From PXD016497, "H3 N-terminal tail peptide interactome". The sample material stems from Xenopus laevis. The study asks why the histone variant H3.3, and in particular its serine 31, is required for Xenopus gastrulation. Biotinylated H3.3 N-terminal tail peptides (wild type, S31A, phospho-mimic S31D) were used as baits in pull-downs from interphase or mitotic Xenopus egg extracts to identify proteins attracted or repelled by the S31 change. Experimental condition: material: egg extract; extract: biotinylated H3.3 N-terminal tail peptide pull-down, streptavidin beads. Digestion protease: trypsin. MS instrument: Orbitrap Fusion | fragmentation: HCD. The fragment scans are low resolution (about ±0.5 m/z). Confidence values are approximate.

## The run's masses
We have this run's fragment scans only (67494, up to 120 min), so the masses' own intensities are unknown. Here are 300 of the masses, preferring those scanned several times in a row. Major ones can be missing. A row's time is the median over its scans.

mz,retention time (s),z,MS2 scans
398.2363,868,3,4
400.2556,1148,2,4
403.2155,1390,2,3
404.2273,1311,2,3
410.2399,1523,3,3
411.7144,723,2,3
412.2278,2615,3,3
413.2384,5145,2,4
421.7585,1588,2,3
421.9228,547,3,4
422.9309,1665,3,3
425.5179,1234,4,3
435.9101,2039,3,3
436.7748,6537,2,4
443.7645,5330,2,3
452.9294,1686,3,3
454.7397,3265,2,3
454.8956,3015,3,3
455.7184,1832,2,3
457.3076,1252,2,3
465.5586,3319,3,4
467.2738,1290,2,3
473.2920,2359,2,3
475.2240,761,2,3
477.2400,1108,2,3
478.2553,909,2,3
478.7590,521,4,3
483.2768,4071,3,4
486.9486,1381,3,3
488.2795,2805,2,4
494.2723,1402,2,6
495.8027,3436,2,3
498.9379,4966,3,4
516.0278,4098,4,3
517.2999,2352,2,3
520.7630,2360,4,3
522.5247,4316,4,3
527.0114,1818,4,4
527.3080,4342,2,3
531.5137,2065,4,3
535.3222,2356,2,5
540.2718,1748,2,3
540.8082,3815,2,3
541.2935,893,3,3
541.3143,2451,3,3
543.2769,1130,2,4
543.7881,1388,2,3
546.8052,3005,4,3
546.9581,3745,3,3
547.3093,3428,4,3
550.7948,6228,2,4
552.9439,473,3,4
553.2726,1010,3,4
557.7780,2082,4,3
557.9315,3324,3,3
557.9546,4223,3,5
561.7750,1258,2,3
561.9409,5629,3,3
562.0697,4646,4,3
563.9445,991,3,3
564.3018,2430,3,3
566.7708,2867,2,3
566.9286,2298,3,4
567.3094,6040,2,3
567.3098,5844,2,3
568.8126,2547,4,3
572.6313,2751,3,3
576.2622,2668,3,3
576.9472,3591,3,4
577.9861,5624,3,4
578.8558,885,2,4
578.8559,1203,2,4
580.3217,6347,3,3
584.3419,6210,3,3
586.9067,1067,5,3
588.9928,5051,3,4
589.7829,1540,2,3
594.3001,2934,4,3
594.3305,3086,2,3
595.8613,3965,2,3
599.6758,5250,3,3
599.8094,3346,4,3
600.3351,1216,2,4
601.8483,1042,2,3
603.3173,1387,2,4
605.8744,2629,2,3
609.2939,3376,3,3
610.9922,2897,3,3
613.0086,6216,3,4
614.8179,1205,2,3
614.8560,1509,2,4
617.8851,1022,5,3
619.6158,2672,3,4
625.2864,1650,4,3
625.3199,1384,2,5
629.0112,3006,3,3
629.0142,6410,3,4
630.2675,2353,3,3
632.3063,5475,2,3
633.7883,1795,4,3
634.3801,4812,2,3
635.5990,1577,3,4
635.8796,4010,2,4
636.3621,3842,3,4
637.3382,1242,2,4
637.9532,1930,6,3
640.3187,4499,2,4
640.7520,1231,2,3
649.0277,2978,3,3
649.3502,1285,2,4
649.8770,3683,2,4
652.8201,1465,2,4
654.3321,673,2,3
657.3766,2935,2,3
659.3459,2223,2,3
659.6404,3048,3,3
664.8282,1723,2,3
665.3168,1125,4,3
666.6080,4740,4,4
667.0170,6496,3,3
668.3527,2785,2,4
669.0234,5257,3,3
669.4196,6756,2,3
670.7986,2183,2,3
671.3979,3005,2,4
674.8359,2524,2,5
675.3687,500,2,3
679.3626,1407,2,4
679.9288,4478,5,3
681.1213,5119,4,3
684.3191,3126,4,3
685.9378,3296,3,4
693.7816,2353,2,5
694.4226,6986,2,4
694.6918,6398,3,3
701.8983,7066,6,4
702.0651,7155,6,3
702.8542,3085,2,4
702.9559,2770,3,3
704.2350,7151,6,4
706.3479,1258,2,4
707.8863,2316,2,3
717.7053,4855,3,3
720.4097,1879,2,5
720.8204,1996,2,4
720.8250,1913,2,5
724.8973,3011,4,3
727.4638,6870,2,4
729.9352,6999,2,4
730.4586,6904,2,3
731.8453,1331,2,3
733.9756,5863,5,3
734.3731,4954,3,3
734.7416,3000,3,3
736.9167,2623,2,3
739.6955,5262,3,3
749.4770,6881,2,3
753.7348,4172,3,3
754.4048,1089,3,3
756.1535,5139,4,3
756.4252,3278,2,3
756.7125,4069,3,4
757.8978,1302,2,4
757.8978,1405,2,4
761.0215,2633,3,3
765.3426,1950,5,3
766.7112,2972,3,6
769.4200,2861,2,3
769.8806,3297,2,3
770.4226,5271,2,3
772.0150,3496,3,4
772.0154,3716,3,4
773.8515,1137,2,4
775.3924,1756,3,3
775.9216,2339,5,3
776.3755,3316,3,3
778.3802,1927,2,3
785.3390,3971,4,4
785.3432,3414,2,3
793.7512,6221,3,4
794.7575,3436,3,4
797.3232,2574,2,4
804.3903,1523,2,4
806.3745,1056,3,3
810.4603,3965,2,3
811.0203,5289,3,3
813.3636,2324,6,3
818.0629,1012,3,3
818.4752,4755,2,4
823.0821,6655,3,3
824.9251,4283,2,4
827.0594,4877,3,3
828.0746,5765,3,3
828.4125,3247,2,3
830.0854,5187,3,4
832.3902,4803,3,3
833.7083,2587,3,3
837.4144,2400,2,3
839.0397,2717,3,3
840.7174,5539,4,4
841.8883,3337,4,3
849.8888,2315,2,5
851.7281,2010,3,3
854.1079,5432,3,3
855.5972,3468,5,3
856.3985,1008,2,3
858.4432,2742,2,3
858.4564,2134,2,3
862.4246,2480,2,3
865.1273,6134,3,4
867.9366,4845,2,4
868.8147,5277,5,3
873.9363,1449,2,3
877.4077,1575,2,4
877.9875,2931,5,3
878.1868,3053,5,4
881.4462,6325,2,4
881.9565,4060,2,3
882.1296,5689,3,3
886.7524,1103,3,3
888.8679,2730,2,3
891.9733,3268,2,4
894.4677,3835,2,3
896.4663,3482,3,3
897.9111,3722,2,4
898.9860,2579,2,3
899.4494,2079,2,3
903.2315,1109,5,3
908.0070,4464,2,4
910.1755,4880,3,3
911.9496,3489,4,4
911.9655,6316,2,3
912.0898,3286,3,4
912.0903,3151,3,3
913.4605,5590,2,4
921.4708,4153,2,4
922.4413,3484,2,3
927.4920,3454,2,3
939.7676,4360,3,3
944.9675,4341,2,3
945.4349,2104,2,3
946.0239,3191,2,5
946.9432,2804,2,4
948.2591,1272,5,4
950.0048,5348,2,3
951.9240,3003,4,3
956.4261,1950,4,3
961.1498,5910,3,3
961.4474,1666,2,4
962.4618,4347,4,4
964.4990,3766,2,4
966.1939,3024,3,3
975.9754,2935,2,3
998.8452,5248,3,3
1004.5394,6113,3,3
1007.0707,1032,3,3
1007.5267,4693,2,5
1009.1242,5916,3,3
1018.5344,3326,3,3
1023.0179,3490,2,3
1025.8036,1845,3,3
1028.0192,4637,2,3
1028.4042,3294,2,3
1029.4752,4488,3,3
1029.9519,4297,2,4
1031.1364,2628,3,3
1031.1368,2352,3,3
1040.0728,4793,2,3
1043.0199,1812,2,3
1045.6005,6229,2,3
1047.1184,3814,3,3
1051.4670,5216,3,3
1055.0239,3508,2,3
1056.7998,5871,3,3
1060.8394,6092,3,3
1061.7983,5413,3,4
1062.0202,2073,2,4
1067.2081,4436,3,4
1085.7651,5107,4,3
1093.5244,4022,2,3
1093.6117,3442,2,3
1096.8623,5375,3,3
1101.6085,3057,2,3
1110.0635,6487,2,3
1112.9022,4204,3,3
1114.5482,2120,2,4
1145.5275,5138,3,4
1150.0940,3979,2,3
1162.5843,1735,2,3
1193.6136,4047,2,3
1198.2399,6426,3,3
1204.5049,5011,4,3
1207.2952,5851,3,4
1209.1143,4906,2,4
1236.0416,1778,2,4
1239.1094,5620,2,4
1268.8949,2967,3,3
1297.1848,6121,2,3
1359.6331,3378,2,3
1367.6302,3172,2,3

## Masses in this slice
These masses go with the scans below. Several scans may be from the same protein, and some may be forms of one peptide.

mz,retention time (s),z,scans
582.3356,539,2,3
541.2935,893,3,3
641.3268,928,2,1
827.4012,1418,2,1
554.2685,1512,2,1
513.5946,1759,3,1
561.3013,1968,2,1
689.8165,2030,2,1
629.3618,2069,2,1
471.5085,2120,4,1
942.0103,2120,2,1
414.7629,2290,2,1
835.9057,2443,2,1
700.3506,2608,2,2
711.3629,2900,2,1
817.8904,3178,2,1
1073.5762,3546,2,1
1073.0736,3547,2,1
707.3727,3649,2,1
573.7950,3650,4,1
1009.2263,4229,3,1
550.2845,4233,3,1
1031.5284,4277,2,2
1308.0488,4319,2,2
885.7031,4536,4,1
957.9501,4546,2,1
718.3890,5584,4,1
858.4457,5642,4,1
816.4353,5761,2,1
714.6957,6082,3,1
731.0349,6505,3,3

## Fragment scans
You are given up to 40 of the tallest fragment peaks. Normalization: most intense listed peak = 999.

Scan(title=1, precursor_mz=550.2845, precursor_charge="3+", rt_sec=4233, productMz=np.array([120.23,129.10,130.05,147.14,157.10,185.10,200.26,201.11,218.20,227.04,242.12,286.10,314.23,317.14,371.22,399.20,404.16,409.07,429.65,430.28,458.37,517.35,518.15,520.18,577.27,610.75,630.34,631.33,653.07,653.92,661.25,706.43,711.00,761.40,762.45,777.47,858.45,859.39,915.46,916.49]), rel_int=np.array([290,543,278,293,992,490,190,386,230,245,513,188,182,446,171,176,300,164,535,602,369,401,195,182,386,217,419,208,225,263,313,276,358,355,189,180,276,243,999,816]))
Sequences that fit:
1. LQLDSAEDAEFIVAK	0.99
Protein: 26S proteasome non-ATPase regulatory subunit 3 (XELAEV_18043155mg, A0A974H2J6)
Marked peaks: immonium F (120.23), y1-H2O (129.10), y1 (147.14), y2-NH3 (201.11), y2 (218.20), b2 (242.12), y3 (317.14), y4 (430.28), y5 (577.27), b11++ (610.75), y6 (706.43), y7 (777.47)

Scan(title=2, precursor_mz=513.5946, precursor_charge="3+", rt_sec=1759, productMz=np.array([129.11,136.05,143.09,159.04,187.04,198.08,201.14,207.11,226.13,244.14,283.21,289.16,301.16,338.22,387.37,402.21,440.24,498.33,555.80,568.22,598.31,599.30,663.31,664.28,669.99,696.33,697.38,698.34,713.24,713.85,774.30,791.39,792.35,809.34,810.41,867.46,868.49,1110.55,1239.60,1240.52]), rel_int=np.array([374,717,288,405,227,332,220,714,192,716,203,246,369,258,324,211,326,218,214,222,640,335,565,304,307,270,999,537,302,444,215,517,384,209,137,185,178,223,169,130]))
Sequences that fit:
1. ISVEDGEIKTEYR	0.99
Protein: rRNA 2'-O-methyltransferase fibrillarin (fbl.L, A0A8J0T448)
Marked peaks: immonium Y (136.05), b2 (201.14), b6++ (301.16), y2 (338.22), y8++ (498.33), y9++ (555.80), y4 (568.22), y11++ (669.99), y5 (696.33), y12++ (713.24), y6 (809.34), y6 M+1 (810.41), y9 (1110.55), y10 (1239.60), y10 M+1 (1240.52)

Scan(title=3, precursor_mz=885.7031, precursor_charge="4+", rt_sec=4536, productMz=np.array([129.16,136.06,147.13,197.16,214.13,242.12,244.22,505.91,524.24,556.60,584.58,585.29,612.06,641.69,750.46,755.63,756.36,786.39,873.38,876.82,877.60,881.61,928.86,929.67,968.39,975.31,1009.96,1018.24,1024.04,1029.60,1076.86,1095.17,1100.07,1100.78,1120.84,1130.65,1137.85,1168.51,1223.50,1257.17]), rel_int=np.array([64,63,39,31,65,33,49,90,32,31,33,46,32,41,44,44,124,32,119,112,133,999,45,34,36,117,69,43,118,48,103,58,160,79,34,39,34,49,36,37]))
Sequences that fit:
1. QLASAFHEEFIVREDLMGLAIGTHGSNIQQAR picked at isotope +1	0.90
Protein: RNA-binding protein fxr1-A (fxr1-a, P51115)
Marked peaks: a2 (214.13), b2 (242.12), y9++ (505.91), y8 (873.38), y25+++ (928.86), y30+++ (1100.07), y11 (1168.51)

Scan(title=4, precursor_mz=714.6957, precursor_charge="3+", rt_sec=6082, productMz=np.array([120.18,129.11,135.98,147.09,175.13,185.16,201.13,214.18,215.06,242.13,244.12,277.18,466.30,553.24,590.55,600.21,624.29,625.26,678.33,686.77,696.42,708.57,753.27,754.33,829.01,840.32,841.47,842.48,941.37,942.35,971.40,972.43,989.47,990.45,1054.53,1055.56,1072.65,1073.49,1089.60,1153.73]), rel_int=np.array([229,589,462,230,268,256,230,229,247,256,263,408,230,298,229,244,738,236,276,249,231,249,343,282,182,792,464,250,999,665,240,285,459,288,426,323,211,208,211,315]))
Sequences that fit:
1. QLQETIFEVLTSEASYQR	0.99
Protein: Rho guanine nucleotide exchange factor 19 isoform X1 (LOC108697842, A0A8J0TDH7)
Marked peaks: immonium F (120.18), immonium Y (135.98), y1 (175.13), a2 (214.18), b2 (242.13), y4++ (277.18), y3 (466.30), y4 (553.24), b5 (600.21), y5 (624.29), y5 M+1 (625.26), b6-NH3 (696.42), y6 (753.27), y7 (840.32), y7 M+1 (841.47), y8 (941.37), y8 M+1 (942.35), b8-H2O (971.40), b8-NH3 (972.43), b8 (989.47), b8 M+1 (990.45), y9 (1054.53), y9 M+1 (1055.56), y10 (1153.73)

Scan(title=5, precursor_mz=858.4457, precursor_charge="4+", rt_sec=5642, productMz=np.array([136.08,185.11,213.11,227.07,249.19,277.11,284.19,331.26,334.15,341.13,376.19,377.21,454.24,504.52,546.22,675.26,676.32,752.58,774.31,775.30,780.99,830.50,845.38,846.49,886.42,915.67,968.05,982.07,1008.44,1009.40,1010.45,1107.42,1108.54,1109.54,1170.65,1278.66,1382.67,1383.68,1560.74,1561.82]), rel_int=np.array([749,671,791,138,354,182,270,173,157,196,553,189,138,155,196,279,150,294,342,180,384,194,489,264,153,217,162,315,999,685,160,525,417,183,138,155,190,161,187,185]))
Sequences that fit:
1. VLYLGAASGTTVSHVSDIVGPEGLVYAVEFSHR	0.90
Protein: rRNA 2'-O-methyltransferase fibrillarin (fbl.L, A0A8J0T448)
Marked peaks: immonium Y (136.08), a2 (185.11), b2 (213.11), b3 (376.19), b3 M+1 (377.21), y4 (546.22), y5 (675.26), y5 M+1 (676.32), y13++ (752.58), y6 (774.31), y14++ (780.99), y7 (845.38), y7 M+1 (846.49), b18++ or y25+++ (886.42), y8 (1008.44), y8 M+1 (1009.40), y9 (1107.42), y9 M+1 (1108.54), y14 (1560.74), y14 M+1 (1561.82)

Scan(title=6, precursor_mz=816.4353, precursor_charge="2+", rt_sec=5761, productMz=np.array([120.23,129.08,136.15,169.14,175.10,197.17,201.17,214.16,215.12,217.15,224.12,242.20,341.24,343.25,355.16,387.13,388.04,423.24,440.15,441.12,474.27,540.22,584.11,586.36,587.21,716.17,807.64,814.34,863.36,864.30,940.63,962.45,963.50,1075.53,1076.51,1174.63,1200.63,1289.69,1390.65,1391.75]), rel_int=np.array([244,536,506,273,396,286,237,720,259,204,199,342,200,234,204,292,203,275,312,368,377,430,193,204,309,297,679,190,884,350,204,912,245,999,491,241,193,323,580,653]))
Sequences that fit:
1. QLTDVLVFELSPDR	0.99
Protein: Exocyst complex component 8 (exoc8, Q5U247)
Marked peaks: immonium F (120.23), y1 (175.10), a2 (214.16), b2-H2O (224.12), b2 (242.20), b3 (343.25), y3 (387.13), y7-H2O++ (423.24), b4-H2O (440.15), b4-NH3 (441.12), y4 (474.27), b5-NH3 (540.22), y5 (587.21), y6 (716.17), p-H2O++ (807.64), y7 (863.36), y7 M+1 (864.30), y8 (962.45), y8 M+1 (963.50), y9 (1075.53), y9 M+1 (1076.51), y10 (1174.63), y11 (1289.69), y12 (1390.65)

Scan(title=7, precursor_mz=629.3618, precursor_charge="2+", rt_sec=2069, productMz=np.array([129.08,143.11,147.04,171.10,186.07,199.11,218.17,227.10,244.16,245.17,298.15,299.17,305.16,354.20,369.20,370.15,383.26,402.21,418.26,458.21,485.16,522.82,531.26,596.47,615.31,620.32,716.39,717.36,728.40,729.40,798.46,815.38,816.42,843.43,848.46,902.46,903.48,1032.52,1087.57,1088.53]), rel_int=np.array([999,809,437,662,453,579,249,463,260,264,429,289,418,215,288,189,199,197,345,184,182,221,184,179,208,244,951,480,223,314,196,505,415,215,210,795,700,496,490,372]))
Sequences that fit:
1. AVGQSVGGALISAK	0.99
Protein: Late secretory pathway protein AVL9 homolog (avl9.L, A0A1L8FWU4)
Marked peaks: y1-H2O (129.08), a2 (143.11), y1 (147.04), b2 (171.10), y2 (218.17), y3 (305.16), y4 (418.26), y5 (531.26), p-H2O++ (620.32), y8 (716.39), y8 M+1 (717.36), y9-NH3 (798.46), y9 (815.38), y10 (902.46), y12 (1087.57), y12 M+1 (1088.53)

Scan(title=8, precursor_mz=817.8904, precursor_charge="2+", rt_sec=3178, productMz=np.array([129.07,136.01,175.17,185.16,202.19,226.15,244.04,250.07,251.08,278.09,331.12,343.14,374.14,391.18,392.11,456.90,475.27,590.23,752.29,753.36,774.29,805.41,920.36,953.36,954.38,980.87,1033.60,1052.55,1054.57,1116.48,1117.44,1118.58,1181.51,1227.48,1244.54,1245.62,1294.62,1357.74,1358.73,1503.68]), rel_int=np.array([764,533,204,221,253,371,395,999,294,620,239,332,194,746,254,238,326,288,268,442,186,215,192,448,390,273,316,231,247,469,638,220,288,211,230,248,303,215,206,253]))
Sequences that fit:
1. NYLQYSLYDQAEK	0.99
Protein: 26S proteasome non-ATPase regulatory subunit 3 (XELAEV_18043155mg, A0A974H2J6)
Marked peaks: y1-H2O (129.07), immonium Y (136.01), a2 (250.07), b2 (278.09), b3-NH3 (374.14), b3 (391.18), b3 M+1 (392.11), y4 (475.27), y5 (590.23), b6-NH3 (752.29), y6 (753.36), y8 (953.36), y9 (1116.48), y10-NH3 (1227.48), y10 (1244.54), y11 (1357.74), y11 M+1 (1358.73), y12-NH3 (1503.68)

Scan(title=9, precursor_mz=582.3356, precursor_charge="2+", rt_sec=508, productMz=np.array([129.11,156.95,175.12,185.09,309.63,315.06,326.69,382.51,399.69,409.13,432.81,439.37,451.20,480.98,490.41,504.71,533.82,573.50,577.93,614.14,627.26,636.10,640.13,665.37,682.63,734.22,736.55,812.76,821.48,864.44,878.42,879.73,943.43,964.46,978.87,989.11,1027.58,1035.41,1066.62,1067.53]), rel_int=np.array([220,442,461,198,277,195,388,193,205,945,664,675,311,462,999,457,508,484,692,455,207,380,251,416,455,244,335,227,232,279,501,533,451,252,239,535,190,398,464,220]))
Sequences that fit:
1. PSTGGVKKPHR	0.99
Protein: Histone H3.3 (Q6PI79)
Marked peaks: a2 or y1-H2O (156.95), y1 (175.12), b2 (185.09), a4 (315.06), y3 (409.13), y9++ (490.41), y10++ (533.82), p-H2O++ (573.50), b7 (627.26), y5 (665.37), y7 (821.48), y8 (878.42), y10 (1066.62), y10 M+1 (1067.53)

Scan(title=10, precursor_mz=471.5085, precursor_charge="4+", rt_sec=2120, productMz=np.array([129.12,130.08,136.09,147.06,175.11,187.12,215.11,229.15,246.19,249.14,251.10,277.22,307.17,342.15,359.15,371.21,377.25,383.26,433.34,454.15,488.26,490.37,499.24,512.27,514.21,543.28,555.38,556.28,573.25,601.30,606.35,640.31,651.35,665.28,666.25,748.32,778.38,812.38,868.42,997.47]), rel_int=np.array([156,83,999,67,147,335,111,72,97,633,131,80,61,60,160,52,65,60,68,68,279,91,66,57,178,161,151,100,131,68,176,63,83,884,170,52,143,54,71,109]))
Sequences that fit:
1. KELDSVTLEDIKEHVK	0.99
Protein: 26S proteasome non-ATPase regulatory subunit 3 (XELAEV_18043155mg, A0A974H2J6)
Marked peaks: y1-H2O (129.12), y1 (147.06), y2-NH3 (229.15), y2 (246.19), b3 (371.21), y6++ (377.25), y3 (383.26), y8-H2O++ (490.37), y4 (512.27), b5 (573.25), y10++ (606.35), y5 (640.31), y8 (997.47)

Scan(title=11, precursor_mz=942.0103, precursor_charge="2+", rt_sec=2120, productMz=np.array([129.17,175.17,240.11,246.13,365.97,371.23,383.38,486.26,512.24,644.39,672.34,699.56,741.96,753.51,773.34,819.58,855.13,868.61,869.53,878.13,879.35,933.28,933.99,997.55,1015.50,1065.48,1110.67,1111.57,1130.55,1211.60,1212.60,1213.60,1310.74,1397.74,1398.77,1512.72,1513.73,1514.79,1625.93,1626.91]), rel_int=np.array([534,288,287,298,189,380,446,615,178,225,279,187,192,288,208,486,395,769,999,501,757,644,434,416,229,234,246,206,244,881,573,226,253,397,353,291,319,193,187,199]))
The same neutral mass as scan 10, in a different charge state and at about the same time. Shared peaks include scan 10's b3, y2, y3, y4 and y8.
Sequences that fit:
1. KELDSVTLEDIKEHVK	0.99
Protein: 26S proteasome non-ATPase regulatory subunit 3 (XELAEV_18043155mg, A0A974H2J6)
Marked peaks: y1-H2O (129.17), b2-H2O (240.11), y2 (246.13), b3 (371.23), y3 (383.38), b4 (486.26), y4 (512.24), a6 (644.39), b6 (672.34), y12++ (699.56), b13-H2O++ (741.96), y6 (753.51), b7 (773.34), b14++ (819.58), y7 (868.61), y15++ (878.13), p-H2O++ (933.28), p-NH3++ (933.99), y8 (997.55), b9 (1015.50), y9 (1110.67), y9 M+1 (1111.57), b10 (1130.55), y10 (1211.60), y10 M+1 (1212.60), y11 (1310.74), y12 (1397.74), y12 M+1 (1398.77), y13 (1512.72), y13 M+1 (1513.73), y14 (1625.93), y14 M+1 (1626.91)

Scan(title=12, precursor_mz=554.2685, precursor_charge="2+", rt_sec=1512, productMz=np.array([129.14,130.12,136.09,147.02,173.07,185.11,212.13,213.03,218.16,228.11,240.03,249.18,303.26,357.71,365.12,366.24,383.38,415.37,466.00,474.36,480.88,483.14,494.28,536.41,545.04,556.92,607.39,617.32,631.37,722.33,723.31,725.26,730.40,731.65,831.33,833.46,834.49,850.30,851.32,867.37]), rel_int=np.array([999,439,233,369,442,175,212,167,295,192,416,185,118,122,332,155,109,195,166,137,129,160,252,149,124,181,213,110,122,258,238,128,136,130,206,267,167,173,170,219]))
Sequences that fit:
1. EQQDLEFAK	0.99
Protein: 26S proteasome non-ATPase regulatory subunit 3 (XELAEV_18043155mg, A0A974H2J6)
Marked peaks: y1-H2O (129.14), y1 (147.02), y2 (218.16), b2-H2O (240.03), y3 (365.12), b4-H2O (483.14), y4 (494.28), p-H2O++ (545.04), y5 (607.39), y6 (722.33), b6-H2O (725.26), y7-NH3 (833.46), y7-NH3 M+1 (834.49), y7 (850.30)

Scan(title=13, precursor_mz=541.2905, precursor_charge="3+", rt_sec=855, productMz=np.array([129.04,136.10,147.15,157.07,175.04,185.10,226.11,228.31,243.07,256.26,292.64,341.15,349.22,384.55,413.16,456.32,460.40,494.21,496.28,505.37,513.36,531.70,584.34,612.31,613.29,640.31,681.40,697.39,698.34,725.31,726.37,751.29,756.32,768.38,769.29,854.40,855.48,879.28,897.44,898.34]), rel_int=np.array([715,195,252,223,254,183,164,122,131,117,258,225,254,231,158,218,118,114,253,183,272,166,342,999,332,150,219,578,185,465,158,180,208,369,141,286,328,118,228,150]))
Sequences that fit:
1. AIRDGVIEAGINHEK	0.90
Protein: 26S proteasome non-ATPase regulatory subunit 3 (XELAEV_18043155mg, A0A974H2J6)
Marked peaks: y1-H2O (129.04), y1 (147.15), a2 (157.07), b2 (185.10), b3 (341.15), y6++ (349.22), y7++ (384.55), y3 (413.16), b4 (456.32), b5-NH3 (496.28), b5 (513.36), b6 (612.31), b6 M+1 (613.29), y5 (640.31), y6 (697.39), y6 M+1 (698.34), b7 (725.31), b7 M+1 (726.37), y7 (768.38), y7 M+1 (769.29), b8 (854.40), y8 (897.44), y8 M+1 (898.34)

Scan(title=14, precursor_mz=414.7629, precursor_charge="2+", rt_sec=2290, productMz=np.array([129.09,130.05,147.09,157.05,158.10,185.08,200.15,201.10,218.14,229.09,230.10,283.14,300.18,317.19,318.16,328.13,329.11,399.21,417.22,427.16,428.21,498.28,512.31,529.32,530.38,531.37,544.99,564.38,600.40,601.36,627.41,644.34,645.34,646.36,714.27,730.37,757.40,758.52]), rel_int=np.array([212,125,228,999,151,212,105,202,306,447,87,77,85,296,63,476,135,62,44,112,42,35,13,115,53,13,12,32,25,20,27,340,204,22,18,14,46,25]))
Sequences that fit:
1. ALDLVVAK	0.99
Protein: 26S proteasome non-ATPase regulatory subunit 3 (XELAEV_18043155mg, A0A974H2J6)
Marked peaks: y1-H2O (129.09), y1 (147.09), a2 (157.05), b2 (185.08), y2-H2O (200.15), y2-NH3 (201.10), y2 (218.14), b3-NH3 (283.14), b3 or y3-NH3 (300.18), y3 (317.19), y4-NH3 (399.21), y5 (529.32), y5 M+1 (530.38), y6-NH3 (627.41), y6 (644.34), y7 (757.40), y7 M+1 (758.52)

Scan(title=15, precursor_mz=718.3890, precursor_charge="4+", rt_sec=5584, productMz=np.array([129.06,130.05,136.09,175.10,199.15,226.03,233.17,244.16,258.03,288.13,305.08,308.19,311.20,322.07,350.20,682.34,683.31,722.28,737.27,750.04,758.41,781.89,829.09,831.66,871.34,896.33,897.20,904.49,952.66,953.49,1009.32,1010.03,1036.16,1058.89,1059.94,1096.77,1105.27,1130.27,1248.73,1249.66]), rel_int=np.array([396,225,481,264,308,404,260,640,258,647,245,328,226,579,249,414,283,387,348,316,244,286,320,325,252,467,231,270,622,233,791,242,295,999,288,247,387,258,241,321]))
Sequences that fit:
1. ENIGNVQVLLEYHIAYLKEVEQLR	0.90
Protein: RNA-binding protein fxr1-A (fxr1-a, P51115) (or a close relative)
Marked peaks: immonium Y (136.09), y1 (175.10), b2-H2O (226.03), b2 (244.16), y2 (288.13), b7-H2O or b19-H2O+++ (737.27), y12++ (750.04), y19+++ (781.89), y13++ (831.66), y14++ (896.33), y15++ (952.66), y16++ (1009.32), y17++ (1058.89), b19-H2O++ (1105.27), y10 (1248.73)

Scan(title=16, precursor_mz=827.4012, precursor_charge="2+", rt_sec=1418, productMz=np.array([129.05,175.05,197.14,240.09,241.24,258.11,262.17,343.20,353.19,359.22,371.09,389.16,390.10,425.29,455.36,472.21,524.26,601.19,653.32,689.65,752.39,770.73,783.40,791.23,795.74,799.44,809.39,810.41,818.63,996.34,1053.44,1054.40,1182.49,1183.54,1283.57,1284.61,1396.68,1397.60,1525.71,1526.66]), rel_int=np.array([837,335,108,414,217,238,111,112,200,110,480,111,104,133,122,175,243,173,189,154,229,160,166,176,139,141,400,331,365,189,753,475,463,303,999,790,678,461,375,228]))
Sequences that fit:
1. KEITEGDEVEVYSR	0.99
Protein: RNA-binding protein fxr1-A (fxr1-a, P51115) (or a close relative)
Marked peaks: y1 (175.05), b2-H2O (240.09), b2 (258.11), y2 (262.17), a3 (343.20), b3-H2O (353.19), b3 (371.09), y3 (425.29), b4-NH3 (455.36), b4 (472.21), y4 (524.26), b5 (601.19), y5 (653.32), y6 (752.39), p-H2O++ (818.63), y8 (996.34), y9 (1053.44), y9 M+1 (1054.40), y10 (1182.49), y10 M+1 (1183.54), y11 (1283.57), y11 M+1 (1284.61), y12 (1396.68), y12 M+1 (1397.60), y13 (1525.71), y13 M+1 (1526.66)

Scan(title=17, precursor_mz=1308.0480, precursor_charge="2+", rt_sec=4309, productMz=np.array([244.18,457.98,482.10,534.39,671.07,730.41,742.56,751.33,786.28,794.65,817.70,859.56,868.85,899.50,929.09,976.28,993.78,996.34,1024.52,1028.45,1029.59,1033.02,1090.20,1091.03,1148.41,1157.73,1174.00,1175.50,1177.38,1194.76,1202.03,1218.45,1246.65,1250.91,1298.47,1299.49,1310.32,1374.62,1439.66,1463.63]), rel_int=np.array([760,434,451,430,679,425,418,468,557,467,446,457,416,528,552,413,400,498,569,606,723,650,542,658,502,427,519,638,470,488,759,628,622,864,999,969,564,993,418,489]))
Sequences that fit:
1. EREQQDLEFAKEMAEDDDDGFP picked at isotope +1	0.99
Protein: 26S proteasome non-ATPase regulatory subunit 3 (XELAEV_18043155mg, A0A974H2J6)
Marked peaks: b6 (786.28), b7 (899.50), b8 (1028.45), b17++ (1033.02), b9 (1175.50), b10 (1246.65), p-H2O++ (1298.47), b11 (1374.62), y13 (1439.66)

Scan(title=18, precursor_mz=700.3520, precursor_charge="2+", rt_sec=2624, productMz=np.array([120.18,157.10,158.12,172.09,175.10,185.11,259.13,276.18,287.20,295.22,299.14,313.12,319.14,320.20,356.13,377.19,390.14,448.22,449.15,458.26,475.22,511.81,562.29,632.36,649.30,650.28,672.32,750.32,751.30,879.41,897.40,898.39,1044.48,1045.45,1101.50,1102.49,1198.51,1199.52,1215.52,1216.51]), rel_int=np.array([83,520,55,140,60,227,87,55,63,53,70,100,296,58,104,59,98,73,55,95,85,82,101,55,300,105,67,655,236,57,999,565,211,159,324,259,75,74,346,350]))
Sequences that fit:
1. AINGFFTSNATTR	0.99
Protein: 26S proteasome non-ATPase regulatory subunit 3 (XELAEV_18043155mg, A0A974H2J6)
Marked peaks: immonium F (120.18), a2 (157.10), y1 (175.10), b2 (185.11), y2-NH3 (259.13), y2 (276.18), b3 (299.14), b4 (356.13), y3 (377.19), y4 (448.22), a5 (475.22), y5 (562.29), y6 (649.30), y7 (750.32), y8-H2O (879.41), y8 (897.40), y8 M+1 (898.39), y9 (1044.48), y9 M+1 (1045.45), y10 (1101.50), y10 M+1 (1102.49), y11-NH3 (1198.51), y11 (1215.52)

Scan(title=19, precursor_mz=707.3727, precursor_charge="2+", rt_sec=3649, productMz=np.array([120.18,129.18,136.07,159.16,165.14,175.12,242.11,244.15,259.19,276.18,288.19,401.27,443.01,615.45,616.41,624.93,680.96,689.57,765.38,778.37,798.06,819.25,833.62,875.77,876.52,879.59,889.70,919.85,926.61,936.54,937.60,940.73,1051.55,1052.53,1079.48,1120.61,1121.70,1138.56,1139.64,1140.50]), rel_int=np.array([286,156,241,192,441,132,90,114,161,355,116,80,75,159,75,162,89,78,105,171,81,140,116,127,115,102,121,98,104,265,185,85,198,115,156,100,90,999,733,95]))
Sequences that fit:
1. FQSDGTYTLIIR	0.99
Protein: 26S proteasome non-ATPase regulatory subunit 3 (XELAEV_18043155mg, A0A974H2J6)
Marked peaks: immonium Y (136.07), y1 (175.12), b2-NH3 (259.19), b2 (276.18), y2 (288.19), y3 (401.27), y5 (615.45), y5 M+1 (616.41), y11-H2O++ (624.93), y6 (778.37), y7 (879.59), y8 (936.54), y8 M+1 (937.60), y9 (1051.55), y9 M+1 (1052.53), y10-H2O (1120.61), y10-H2O M+1 (1121.70), y10 (1138.56), y10 M+1 (1139.64)

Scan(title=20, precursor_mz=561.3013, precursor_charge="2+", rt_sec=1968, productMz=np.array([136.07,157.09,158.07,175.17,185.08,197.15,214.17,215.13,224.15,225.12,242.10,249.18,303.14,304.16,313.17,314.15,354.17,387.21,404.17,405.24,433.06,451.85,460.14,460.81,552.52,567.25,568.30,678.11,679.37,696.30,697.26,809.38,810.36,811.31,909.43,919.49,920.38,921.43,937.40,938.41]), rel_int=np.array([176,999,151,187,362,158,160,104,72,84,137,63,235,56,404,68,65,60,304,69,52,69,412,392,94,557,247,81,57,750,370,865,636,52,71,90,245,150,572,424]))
Sequences that fit:
1. AIQLEYTGAR	0.99
Protein: 26S proteasome non-ATPase regulatory subunit 3 (XELAEV_18043155mg, A0A974H2J6)
Marked peaks: immonium Y (136.07), a2 or y1-H2O (157.09), y1 (175.17), b2 (185.08), y3 (303.14), b3 (313.17), y4-NH3 (387.21), y4 (404.17), p-H2O++ (552.52), y5 (567.25), y5 M+1 (568.30), y6-NH3 (679.37), y6 (696.30), y6 M+1 (697.26), y7 (809.38), a9 or y8-H2O (919.49), y8-NH3 (920.38), y8-NH3 M+1 (921.43), y8 (937.40), y8 M+1 (938.41)

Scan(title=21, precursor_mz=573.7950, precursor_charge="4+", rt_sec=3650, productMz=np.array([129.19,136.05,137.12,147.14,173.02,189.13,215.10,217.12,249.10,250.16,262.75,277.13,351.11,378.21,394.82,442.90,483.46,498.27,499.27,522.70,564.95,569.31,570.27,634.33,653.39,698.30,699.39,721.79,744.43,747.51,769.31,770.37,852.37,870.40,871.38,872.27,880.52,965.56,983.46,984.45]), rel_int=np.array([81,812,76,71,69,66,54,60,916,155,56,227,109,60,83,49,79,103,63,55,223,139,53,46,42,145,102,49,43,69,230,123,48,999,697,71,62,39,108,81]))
Sequences that fit:
1. GTPVQSQVFGTQDSLLEMNLK	0.85
Marked peaks: y1-H2O (129.19), y1 (147.14), b5 (483.46), p-H2O++++ (569.31), y5 (634.33), b7 (698.30), y6 (747.51), b10-H2O (983.46), b10-H2O M+1 (984.45)

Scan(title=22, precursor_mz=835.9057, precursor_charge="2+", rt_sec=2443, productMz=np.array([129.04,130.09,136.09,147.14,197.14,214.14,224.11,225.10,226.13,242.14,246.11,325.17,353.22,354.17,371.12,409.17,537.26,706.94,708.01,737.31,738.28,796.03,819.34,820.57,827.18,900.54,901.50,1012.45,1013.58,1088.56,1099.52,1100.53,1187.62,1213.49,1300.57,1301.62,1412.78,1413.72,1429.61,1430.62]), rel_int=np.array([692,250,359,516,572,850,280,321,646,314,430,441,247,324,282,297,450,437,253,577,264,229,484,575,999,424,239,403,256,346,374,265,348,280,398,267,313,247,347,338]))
Sequences that fit:
1. QLESNSFQAEQYVK	0.99
Protein: Exocyst complex component 8 (exoc8, Q5U247)
Marked peaks: y1-H2O (129.04), immonium Y (136.09), y1 (147.14), a2 (214.14), b2-H2O (224.11), b2-NH3 (225.10), b2 (242.14), y2 (246.11), b3-H2O (353.22), b3-NH3 (354.17), b3 (371.12), y3 (409.17), y4 (537.26), y6 (737.31), y6 M+1 (738.28), p-H2O++ (827.18), y8 (1012.45), y8 M+1 (1013.58), y9 (1099.52), y9 M+1 (1100.53), y10 (1213.49), y11 (1300.57), y11 M+1 (1301.62), y12 (1429.61), y12 M+1 (1430.62)

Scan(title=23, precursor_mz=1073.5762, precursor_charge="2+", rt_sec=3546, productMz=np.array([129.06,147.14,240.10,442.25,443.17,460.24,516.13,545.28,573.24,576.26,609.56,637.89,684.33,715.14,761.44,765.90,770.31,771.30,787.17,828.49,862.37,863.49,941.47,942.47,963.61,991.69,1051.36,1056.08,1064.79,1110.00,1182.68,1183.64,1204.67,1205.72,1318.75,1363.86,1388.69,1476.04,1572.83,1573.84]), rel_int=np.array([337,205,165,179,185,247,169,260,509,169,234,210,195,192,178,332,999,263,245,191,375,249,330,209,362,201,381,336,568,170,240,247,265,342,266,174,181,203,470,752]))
Sequences that fit:
1. KESDLPSAILQTTGGASQLTK picked at isotope +1	0.99
Protein: Cell division cycle 5-like protein (cdc5l.L, A1A5J6)
Marked peaks: y1-H2O (129.06), y1 (147.14), b2-H2O (240.10), b4-H2O (442.25), b4-NH3 (443.17), b4 (460.24), a5 (545.28), b5 (573.24), y5 (576.26), y8 (761.44), y16++ (787.17), b8 (828.49), y9 (862.37), y9 M+1 (863.49), b9 (941.47), b9 M+1 (942.47), y10 (963.61), b11 (1182.68), y12 (1204.67), y14 (1388.69), y16 (1572.83)

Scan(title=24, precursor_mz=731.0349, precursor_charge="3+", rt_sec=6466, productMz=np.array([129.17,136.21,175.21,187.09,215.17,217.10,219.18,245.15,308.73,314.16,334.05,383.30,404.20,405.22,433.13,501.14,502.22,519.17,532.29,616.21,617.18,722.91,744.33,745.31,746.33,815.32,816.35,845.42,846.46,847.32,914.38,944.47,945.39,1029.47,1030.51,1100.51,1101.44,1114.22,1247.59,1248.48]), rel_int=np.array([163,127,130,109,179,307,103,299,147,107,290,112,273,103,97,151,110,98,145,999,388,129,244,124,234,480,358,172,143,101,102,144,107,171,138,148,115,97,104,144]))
Sequences that fit:
1. MLVGMVDVVFADVAQPDQTR	0.99
Protein: rRNA 2'-O-methyltransferase fibrillarin (fbl.L, A0A8J0T448)
Marked peaks: y1 (175.21), a2 (217.10), b2 (245.15), y5++ (308.73), y3 (404.20), y3 M+1 (405.22), y4-H2O (501.14), y4 (519.17), b5 (532.29), y5 (616.21), y5 M+1 (617.18), y6 (744.33), y6 M+1 (745.31), b7 (746.33), y7 (815.32), b8 (845.42), y8 (914.38), b9 (944.47), b9 M+1 (945.39), y9 (1029.47), y10 (1100.51), y10 M+1 (1101.44), y11 (1247.59)

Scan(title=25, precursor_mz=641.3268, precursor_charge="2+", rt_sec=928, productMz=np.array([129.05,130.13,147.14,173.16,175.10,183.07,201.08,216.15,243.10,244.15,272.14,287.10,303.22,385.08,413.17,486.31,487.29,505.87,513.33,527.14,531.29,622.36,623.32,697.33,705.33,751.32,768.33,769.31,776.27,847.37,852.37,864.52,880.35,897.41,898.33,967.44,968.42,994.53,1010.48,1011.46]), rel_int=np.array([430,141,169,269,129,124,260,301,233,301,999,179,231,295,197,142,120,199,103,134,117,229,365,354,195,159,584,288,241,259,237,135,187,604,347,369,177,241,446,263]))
Relative to scan 13, this peptide measures about 340.21 Da lighter. The peaks in common include scan 13's y1, y3, y6, y7 and y8. Moved by the same mass: scan 13's b5 to 173.16 (b2 here), b6 to 272.14 (b3 here), b7 to 385.08 (b4 here).
Sequences that fit:
1. DGVIEAGINHEK	0.99
Protein: 26S proteasome non-ATPase regulatory subunit 3 (XELAEV_18043155mg, A0A974H2J6)
Marked peaks: y1-H2O (129.05), y1 (147.14), b2 (173.16), a3 (244.15), b3 (272.14), b4 (385.08), y3 (413.17), a5 (486.31), y9++ (505.87), y4 (527.14), y5-H2O (622.36), y5-NH3 (623.32), y6 (697.33), y7-NH3 (751.32), y7 (768.33), y7 M+1 (769.31), b9-NH3 (852.37), y8-NH3 (880.35), y8 (897.41), y8 M+1 (898.33), y9 (1010.48), y9 M+1 (1011.46)

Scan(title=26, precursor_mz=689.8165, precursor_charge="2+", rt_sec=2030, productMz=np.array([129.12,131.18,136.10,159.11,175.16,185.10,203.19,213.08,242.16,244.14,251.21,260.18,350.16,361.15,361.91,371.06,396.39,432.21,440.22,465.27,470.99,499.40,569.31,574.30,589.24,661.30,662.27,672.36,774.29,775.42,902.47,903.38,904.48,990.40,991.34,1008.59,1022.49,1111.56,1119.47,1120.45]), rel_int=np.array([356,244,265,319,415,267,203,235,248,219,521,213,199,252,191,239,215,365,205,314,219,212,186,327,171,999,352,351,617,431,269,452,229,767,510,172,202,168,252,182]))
Sequences that fit:
1. SATESELGGDAWR	0.99
Protein: DNA topoisomerase (top3b.L, Q7ZWP8)
Marked peaks: a2 (131.18), immonium W (159.11), y1 (175.16), b3-H2O (242.16), b3 (260.18), y2 (361.15), b4-H2O (371.06), y3 (432.21), y6 (661.30), y6 M+1 (662.27), y7 (774.29), y8 (903.38), y8 M+1 (904.48), y9 (990.40), y9 M+1 (991.34), y10 (1119.47), y10 M+1 (1120.45)

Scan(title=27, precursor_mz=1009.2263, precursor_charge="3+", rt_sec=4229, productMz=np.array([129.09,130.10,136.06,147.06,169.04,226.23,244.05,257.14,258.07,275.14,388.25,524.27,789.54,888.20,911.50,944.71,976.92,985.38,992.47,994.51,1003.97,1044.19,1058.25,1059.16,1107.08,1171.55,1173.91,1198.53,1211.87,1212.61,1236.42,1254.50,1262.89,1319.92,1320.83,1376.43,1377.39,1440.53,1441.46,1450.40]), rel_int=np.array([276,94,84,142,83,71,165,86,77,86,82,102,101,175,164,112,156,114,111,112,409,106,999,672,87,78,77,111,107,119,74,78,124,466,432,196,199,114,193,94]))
Sequences that fit:
1. ALPRPSEVNETILRPVNVEPPLTDLQK	0.60
Protein: Cell division cycle 5-like protein (cdc5l.L, A1A5J6), if the peptide is right
Marked peaks: y1-H2O (129.09), y1 (147.06), y2-H2O (257.14), y2 (275.14), y3 (388.25), y8 (911.50), b19++ (1058.25), b20++ (1107.08), b22++ (1211.87), b24++ (1319.92), b25++ (1376.43), b26++ (1440.53)

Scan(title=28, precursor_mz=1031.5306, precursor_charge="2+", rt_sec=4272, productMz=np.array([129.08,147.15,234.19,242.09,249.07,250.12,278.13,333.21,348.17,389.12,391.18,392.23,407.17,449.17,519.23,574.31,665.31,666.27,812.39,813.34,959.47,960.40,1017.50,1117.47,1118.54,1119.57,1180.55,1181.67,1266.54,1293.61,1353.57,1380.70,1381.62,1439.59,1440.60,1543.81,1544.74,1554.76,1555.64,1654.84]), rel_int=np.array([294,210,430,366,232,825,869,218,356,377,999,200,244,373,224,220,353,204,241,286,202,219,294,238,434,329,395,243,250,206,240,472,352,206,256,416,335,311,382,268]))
Relative to scan 8, this peptide measures about 427.28 Da heavier. The peaks in common include scan 8's b2 and b3. Moved by the same mass: scan 8's y5 to 1017.50 (y9 here), y6 to 1180.55 (y10 here), y8 to 1380.70 (y12 here), y9 to 1543.81 (y13 here).
Sequences that fit:
1. NYLQYSLYDQAEKLVSK	0.99
Protein: 26S proteasome non-ATPase regulatory subunit 3 (XELAEV_18043155mg, A0A974H2J6)
Marked peaks: y1-H2O (129.08), y1 (147.15), y2 (234.19), a2 (250.12), b2 (278.13), y3 (333.21), b3 (391.18), b3 M+1 (392.23), b4 (519.23), y5 (574.31), b5-NH3 (665.31), y9 (1017.50), y10 (1180.55), y10 M+1 (1181.67), y11 (1293.61), y12 (1380.70), y12 M+1 (1381.62), y13 (1543.81), y13 M+1 (1544.74), y14-NH3 (1654.84)

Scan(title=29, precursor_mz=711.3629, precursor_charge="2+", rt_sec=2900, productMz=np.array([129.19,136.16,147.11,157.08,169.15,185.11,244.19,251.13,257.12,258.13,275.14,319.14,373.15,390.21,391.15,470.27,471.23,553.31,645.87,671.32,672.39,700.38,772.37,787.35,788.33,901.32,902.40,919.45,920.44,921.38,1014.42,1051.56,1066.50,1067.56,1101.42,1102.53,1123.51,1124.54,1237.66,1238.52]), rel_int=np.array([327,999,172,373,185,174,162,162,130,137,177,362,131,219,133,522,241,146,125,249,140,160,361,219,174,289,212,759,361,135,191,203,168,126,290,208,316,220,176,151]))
Sequences that fit:
1. AINGFFTSNPPTR	0.99
Protein: a variant or close relative of 26S proteasome non-ATPase regulatory subunit 3 (XELAEV_18043155mg, A0A974H2J6)
Marked peaks: a2 (157.08), b2 (185.11), y2-H2O (258.13), y3 (373.15), y4 (470.27), y10-H2O++ (553.31), y6 (671.32), y6 M+1 (672.39), y7 (772.37), y8 (919.45), y8 M+1 (920.44), y9 (1066.50), y9 M+1 (1067.56), y10 (1123.51), y10 M+1 (1124.54), y11 (1237.66), y11 M+1 (1238.52)

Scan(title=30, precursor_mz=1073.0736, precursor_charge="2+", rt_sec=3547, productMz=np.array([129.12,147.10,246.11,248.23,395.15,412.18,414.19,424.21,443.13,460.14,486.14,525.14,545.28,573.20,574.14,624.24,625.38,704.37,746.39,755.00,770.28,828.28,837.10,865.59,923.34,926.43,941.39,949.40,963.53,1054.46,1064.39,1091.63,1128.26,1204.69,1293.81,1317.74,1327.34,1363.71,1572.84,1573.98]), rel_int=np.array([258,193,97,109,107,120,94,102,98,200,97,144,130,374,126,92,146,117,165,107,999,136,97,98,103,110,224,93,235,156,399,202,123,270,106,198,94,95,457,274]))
Sequences that fit:
1. KESDLPSAILQTTGGASQLTK	0.90
Protein: Cell division cycle 5-like protein (cdc5l.L, A1A5J6)
Marked peaks: y1-H2O (129.12), y1 (147.10), y2 (248.23), b4-NH3 (443.13), b4 (460.14), a5 (545.28), b5 (573.20), b5 M+1 (574.14), y7 (704.37), b8 (828.28), b9-H2O (923.34), b9 (941.39), y10 (963.53), b10 (1054.46), p-H2O++ (1064.39), y11 (1091.63), y12 (1204.69), y13 (1317.74), y16 (1572.84), y16 M+1 (1573.98)

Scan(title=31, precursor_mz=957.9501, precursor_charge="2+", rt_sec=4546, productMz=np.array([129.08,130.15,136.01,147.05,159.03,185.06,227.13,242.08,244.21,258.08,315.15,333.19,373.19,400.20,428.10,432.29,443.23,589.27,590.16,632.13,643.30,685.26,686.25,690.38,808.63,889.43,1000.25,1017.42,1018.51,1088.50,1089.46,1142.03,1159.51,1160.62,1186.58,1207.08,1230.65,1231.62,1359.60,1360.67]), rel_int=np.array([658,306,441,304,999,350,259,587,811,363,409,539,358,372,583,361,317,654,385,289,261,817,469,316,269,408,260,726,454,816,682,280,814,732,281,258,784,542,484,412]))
Sequences that fit:
1. [+42.0106]-AAGWQEAAAQQAEEVSAR	0.99
Protein: LOC446286 protein (mtdh.S, Q4QR19)
Marked peaks: immonium W (159.03), b2 (185.06), b3 (242.08), y3 (333.19), a4 (400.20), b4 (428.10), y4 (432.29), b6 (685.26), b6 M+1 (686.25), y6 (690.38), y8 (889.43), y9 (1017.42), y9 M+1 (1018.51), y10 (1088.50), y10 M+1 (1089.46), y11 (1159.51), y11 M+1 (1160.62), y12 (1230.65), y12 M+1 (1231.62), y13 (1359.60), y13 M+1 (1360.67)

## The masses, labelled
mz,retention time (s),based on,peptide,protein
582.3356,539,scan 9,PSTGGVKKPHR,Histone H3.3 (Q6PI79)
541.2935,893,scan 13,AIRDGVIEAGINHEK,26S proteasome non-ATPase regulatory subunit 3 (A0A974H2J6)
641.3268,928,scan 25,DGVIEAGINHEK,26S proteasome non-ATPase regulatory subunit 3 (A0A974H2J6)
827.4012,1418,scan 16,KEITEGDEVEVYSR,fxr1-a (or a close relative)
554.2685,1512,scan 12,EQQDLEFAK,26S proteasome non-ATPase regulatory subunit 3 (A0A974H2J6)
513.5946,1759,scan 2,ISVEDGEIKTEYR,fbl.L
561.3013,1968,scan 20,AIQLEYTGAR,26S proteasome non-ATPase regulatory subunit 3 (A0A974H2J6)
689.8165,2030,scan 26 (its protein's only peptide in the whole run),SATESELGGDAWR,top3b.L (rests on one peptide)
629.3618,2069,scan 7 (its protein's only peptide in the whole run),AVGQSVGGALISAK,avl9.L (rests on one peptide)
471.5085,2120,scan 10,KELDSVTLEDIKEHVK,26S proteasome non-ATPase regulatory subunit 3 (A0A974H2J6)
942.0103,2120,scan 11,KELDSVTLEDIKEHVK,26S proteasome non-ATPase regulatory subunit 3 (A0A974H2J6)
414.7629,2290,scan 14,ALDLVVAK,26S proteasome non-ATPase regulatory subunit 3 (A0A974H2J6)
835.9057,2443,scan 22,QLESNSFQAEQYVK,exoc8
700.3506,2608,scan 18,AINGFFTSNATTR,26S proteasome non-ATPase regulatory subunit 3 (A0A974H2J6)
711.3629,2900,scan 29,AINGFFTSNPPTR,a variant or close relative of 26S proteasome non-ATPase regulatory subunit 3 (A0A974H2J6)
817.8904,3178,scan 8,NYLQYSLYDQAEK,26S proteasome non-ATPase regulatory subunit 3 (A0A974H2J6)
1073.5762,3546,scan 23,KESDLPSAILQTTGGASQLTK picked at isotope +1,cdc5l.L
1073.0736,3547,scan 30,KESDLPSAILQTTGGASQLTK,cdc5l.L
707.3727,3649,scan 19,FQSDGTYTLIIR,26S proteasome non-ATPase regulatory subunit 3 (A0A974H2J6)
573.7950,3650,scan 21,GTPVQSQVFGTQDSLLEMNLK,-
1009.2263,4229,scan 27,ALPRPSEVNETILRPVNVEPPLTDLQK (uncertain),"cdc5l.L, if the peptide is right"
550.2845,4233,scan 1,LQLDSAEDAEFIVAK,26S proteasome non-ATPase regulatory subunit 3 (A0A974H2J6)
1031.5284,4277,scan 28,NYLQYSLYDQAEKLVSK,26S proteasome non-ATPase regulatory subunit 3 (A0A974H2J6)
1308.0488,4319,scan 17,EREQQDLEFAKEMAEDDDDGFP picked at isotope +1,26S proteasome non-ATPase regulatory subunit 3 (A0A974H2J6)
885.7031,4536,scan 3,QLASAFHEEFIVREDLMGLAIGTHGSNIQQAR picked at isotope +1,fxr1-a
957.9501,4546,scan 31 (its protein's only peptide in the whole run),[+42.0106]-AAGWQEAAAQQAEEVSAR,mtdh.S (rests on one peptide)
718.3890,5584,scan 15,ENIGNVQVLLEYHIAYLKEVEQLR,fxr1-a (or a close relative)
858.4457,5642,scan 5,VLYLGAASGTTVSHVSDIVGPEGLVYAVEFSHR,fbl.L
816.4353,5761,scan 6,QLTDVLVFELSPDR,exoc8
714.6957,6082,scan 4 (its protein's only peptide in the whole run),QLQETIFEVLTSEASYQR,Rho guanine nucleotide exchange factor 19 isoform X1 (A0A8J0TDH7) (rests on one peptide)
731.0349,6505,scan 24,MLVGMVDVVFADVAQPDQTR,fbl.L

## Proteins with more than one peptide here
- Scans 1, 8, 10, 11, 12, 13, 14, 17, 18, 19, 20, 25, 28 and 29: 13 peptides of 26S proteasome non-ATPase regulatory subunit 3 (XELAEV_18043155mg, A0A974H2J6) or of its close relatives.
- Scans 2, 5 and 24: 3 peptides of rRNA 2'-O-methyltransferase fibrillarin (fbl.L, A0A8J0T448). These scans cover residues 132-144, 172-204 and 234-253 of its 330 residues.
- Scans 3, 15 and 16: 3 peptides of RNA-binding protein fxr1-A (fxr1-a, P51115). These scans cover residues 57-70, 214-245 and 342-365 of its 676 residues. 2 of the peptides could also come from a close relative.
- Scans 6 and 22: 2 peptides of Exocyst complex component 8 (exoc8, Q5U247). These scans cover residues 14-27 and 350-363 of its 685 residues.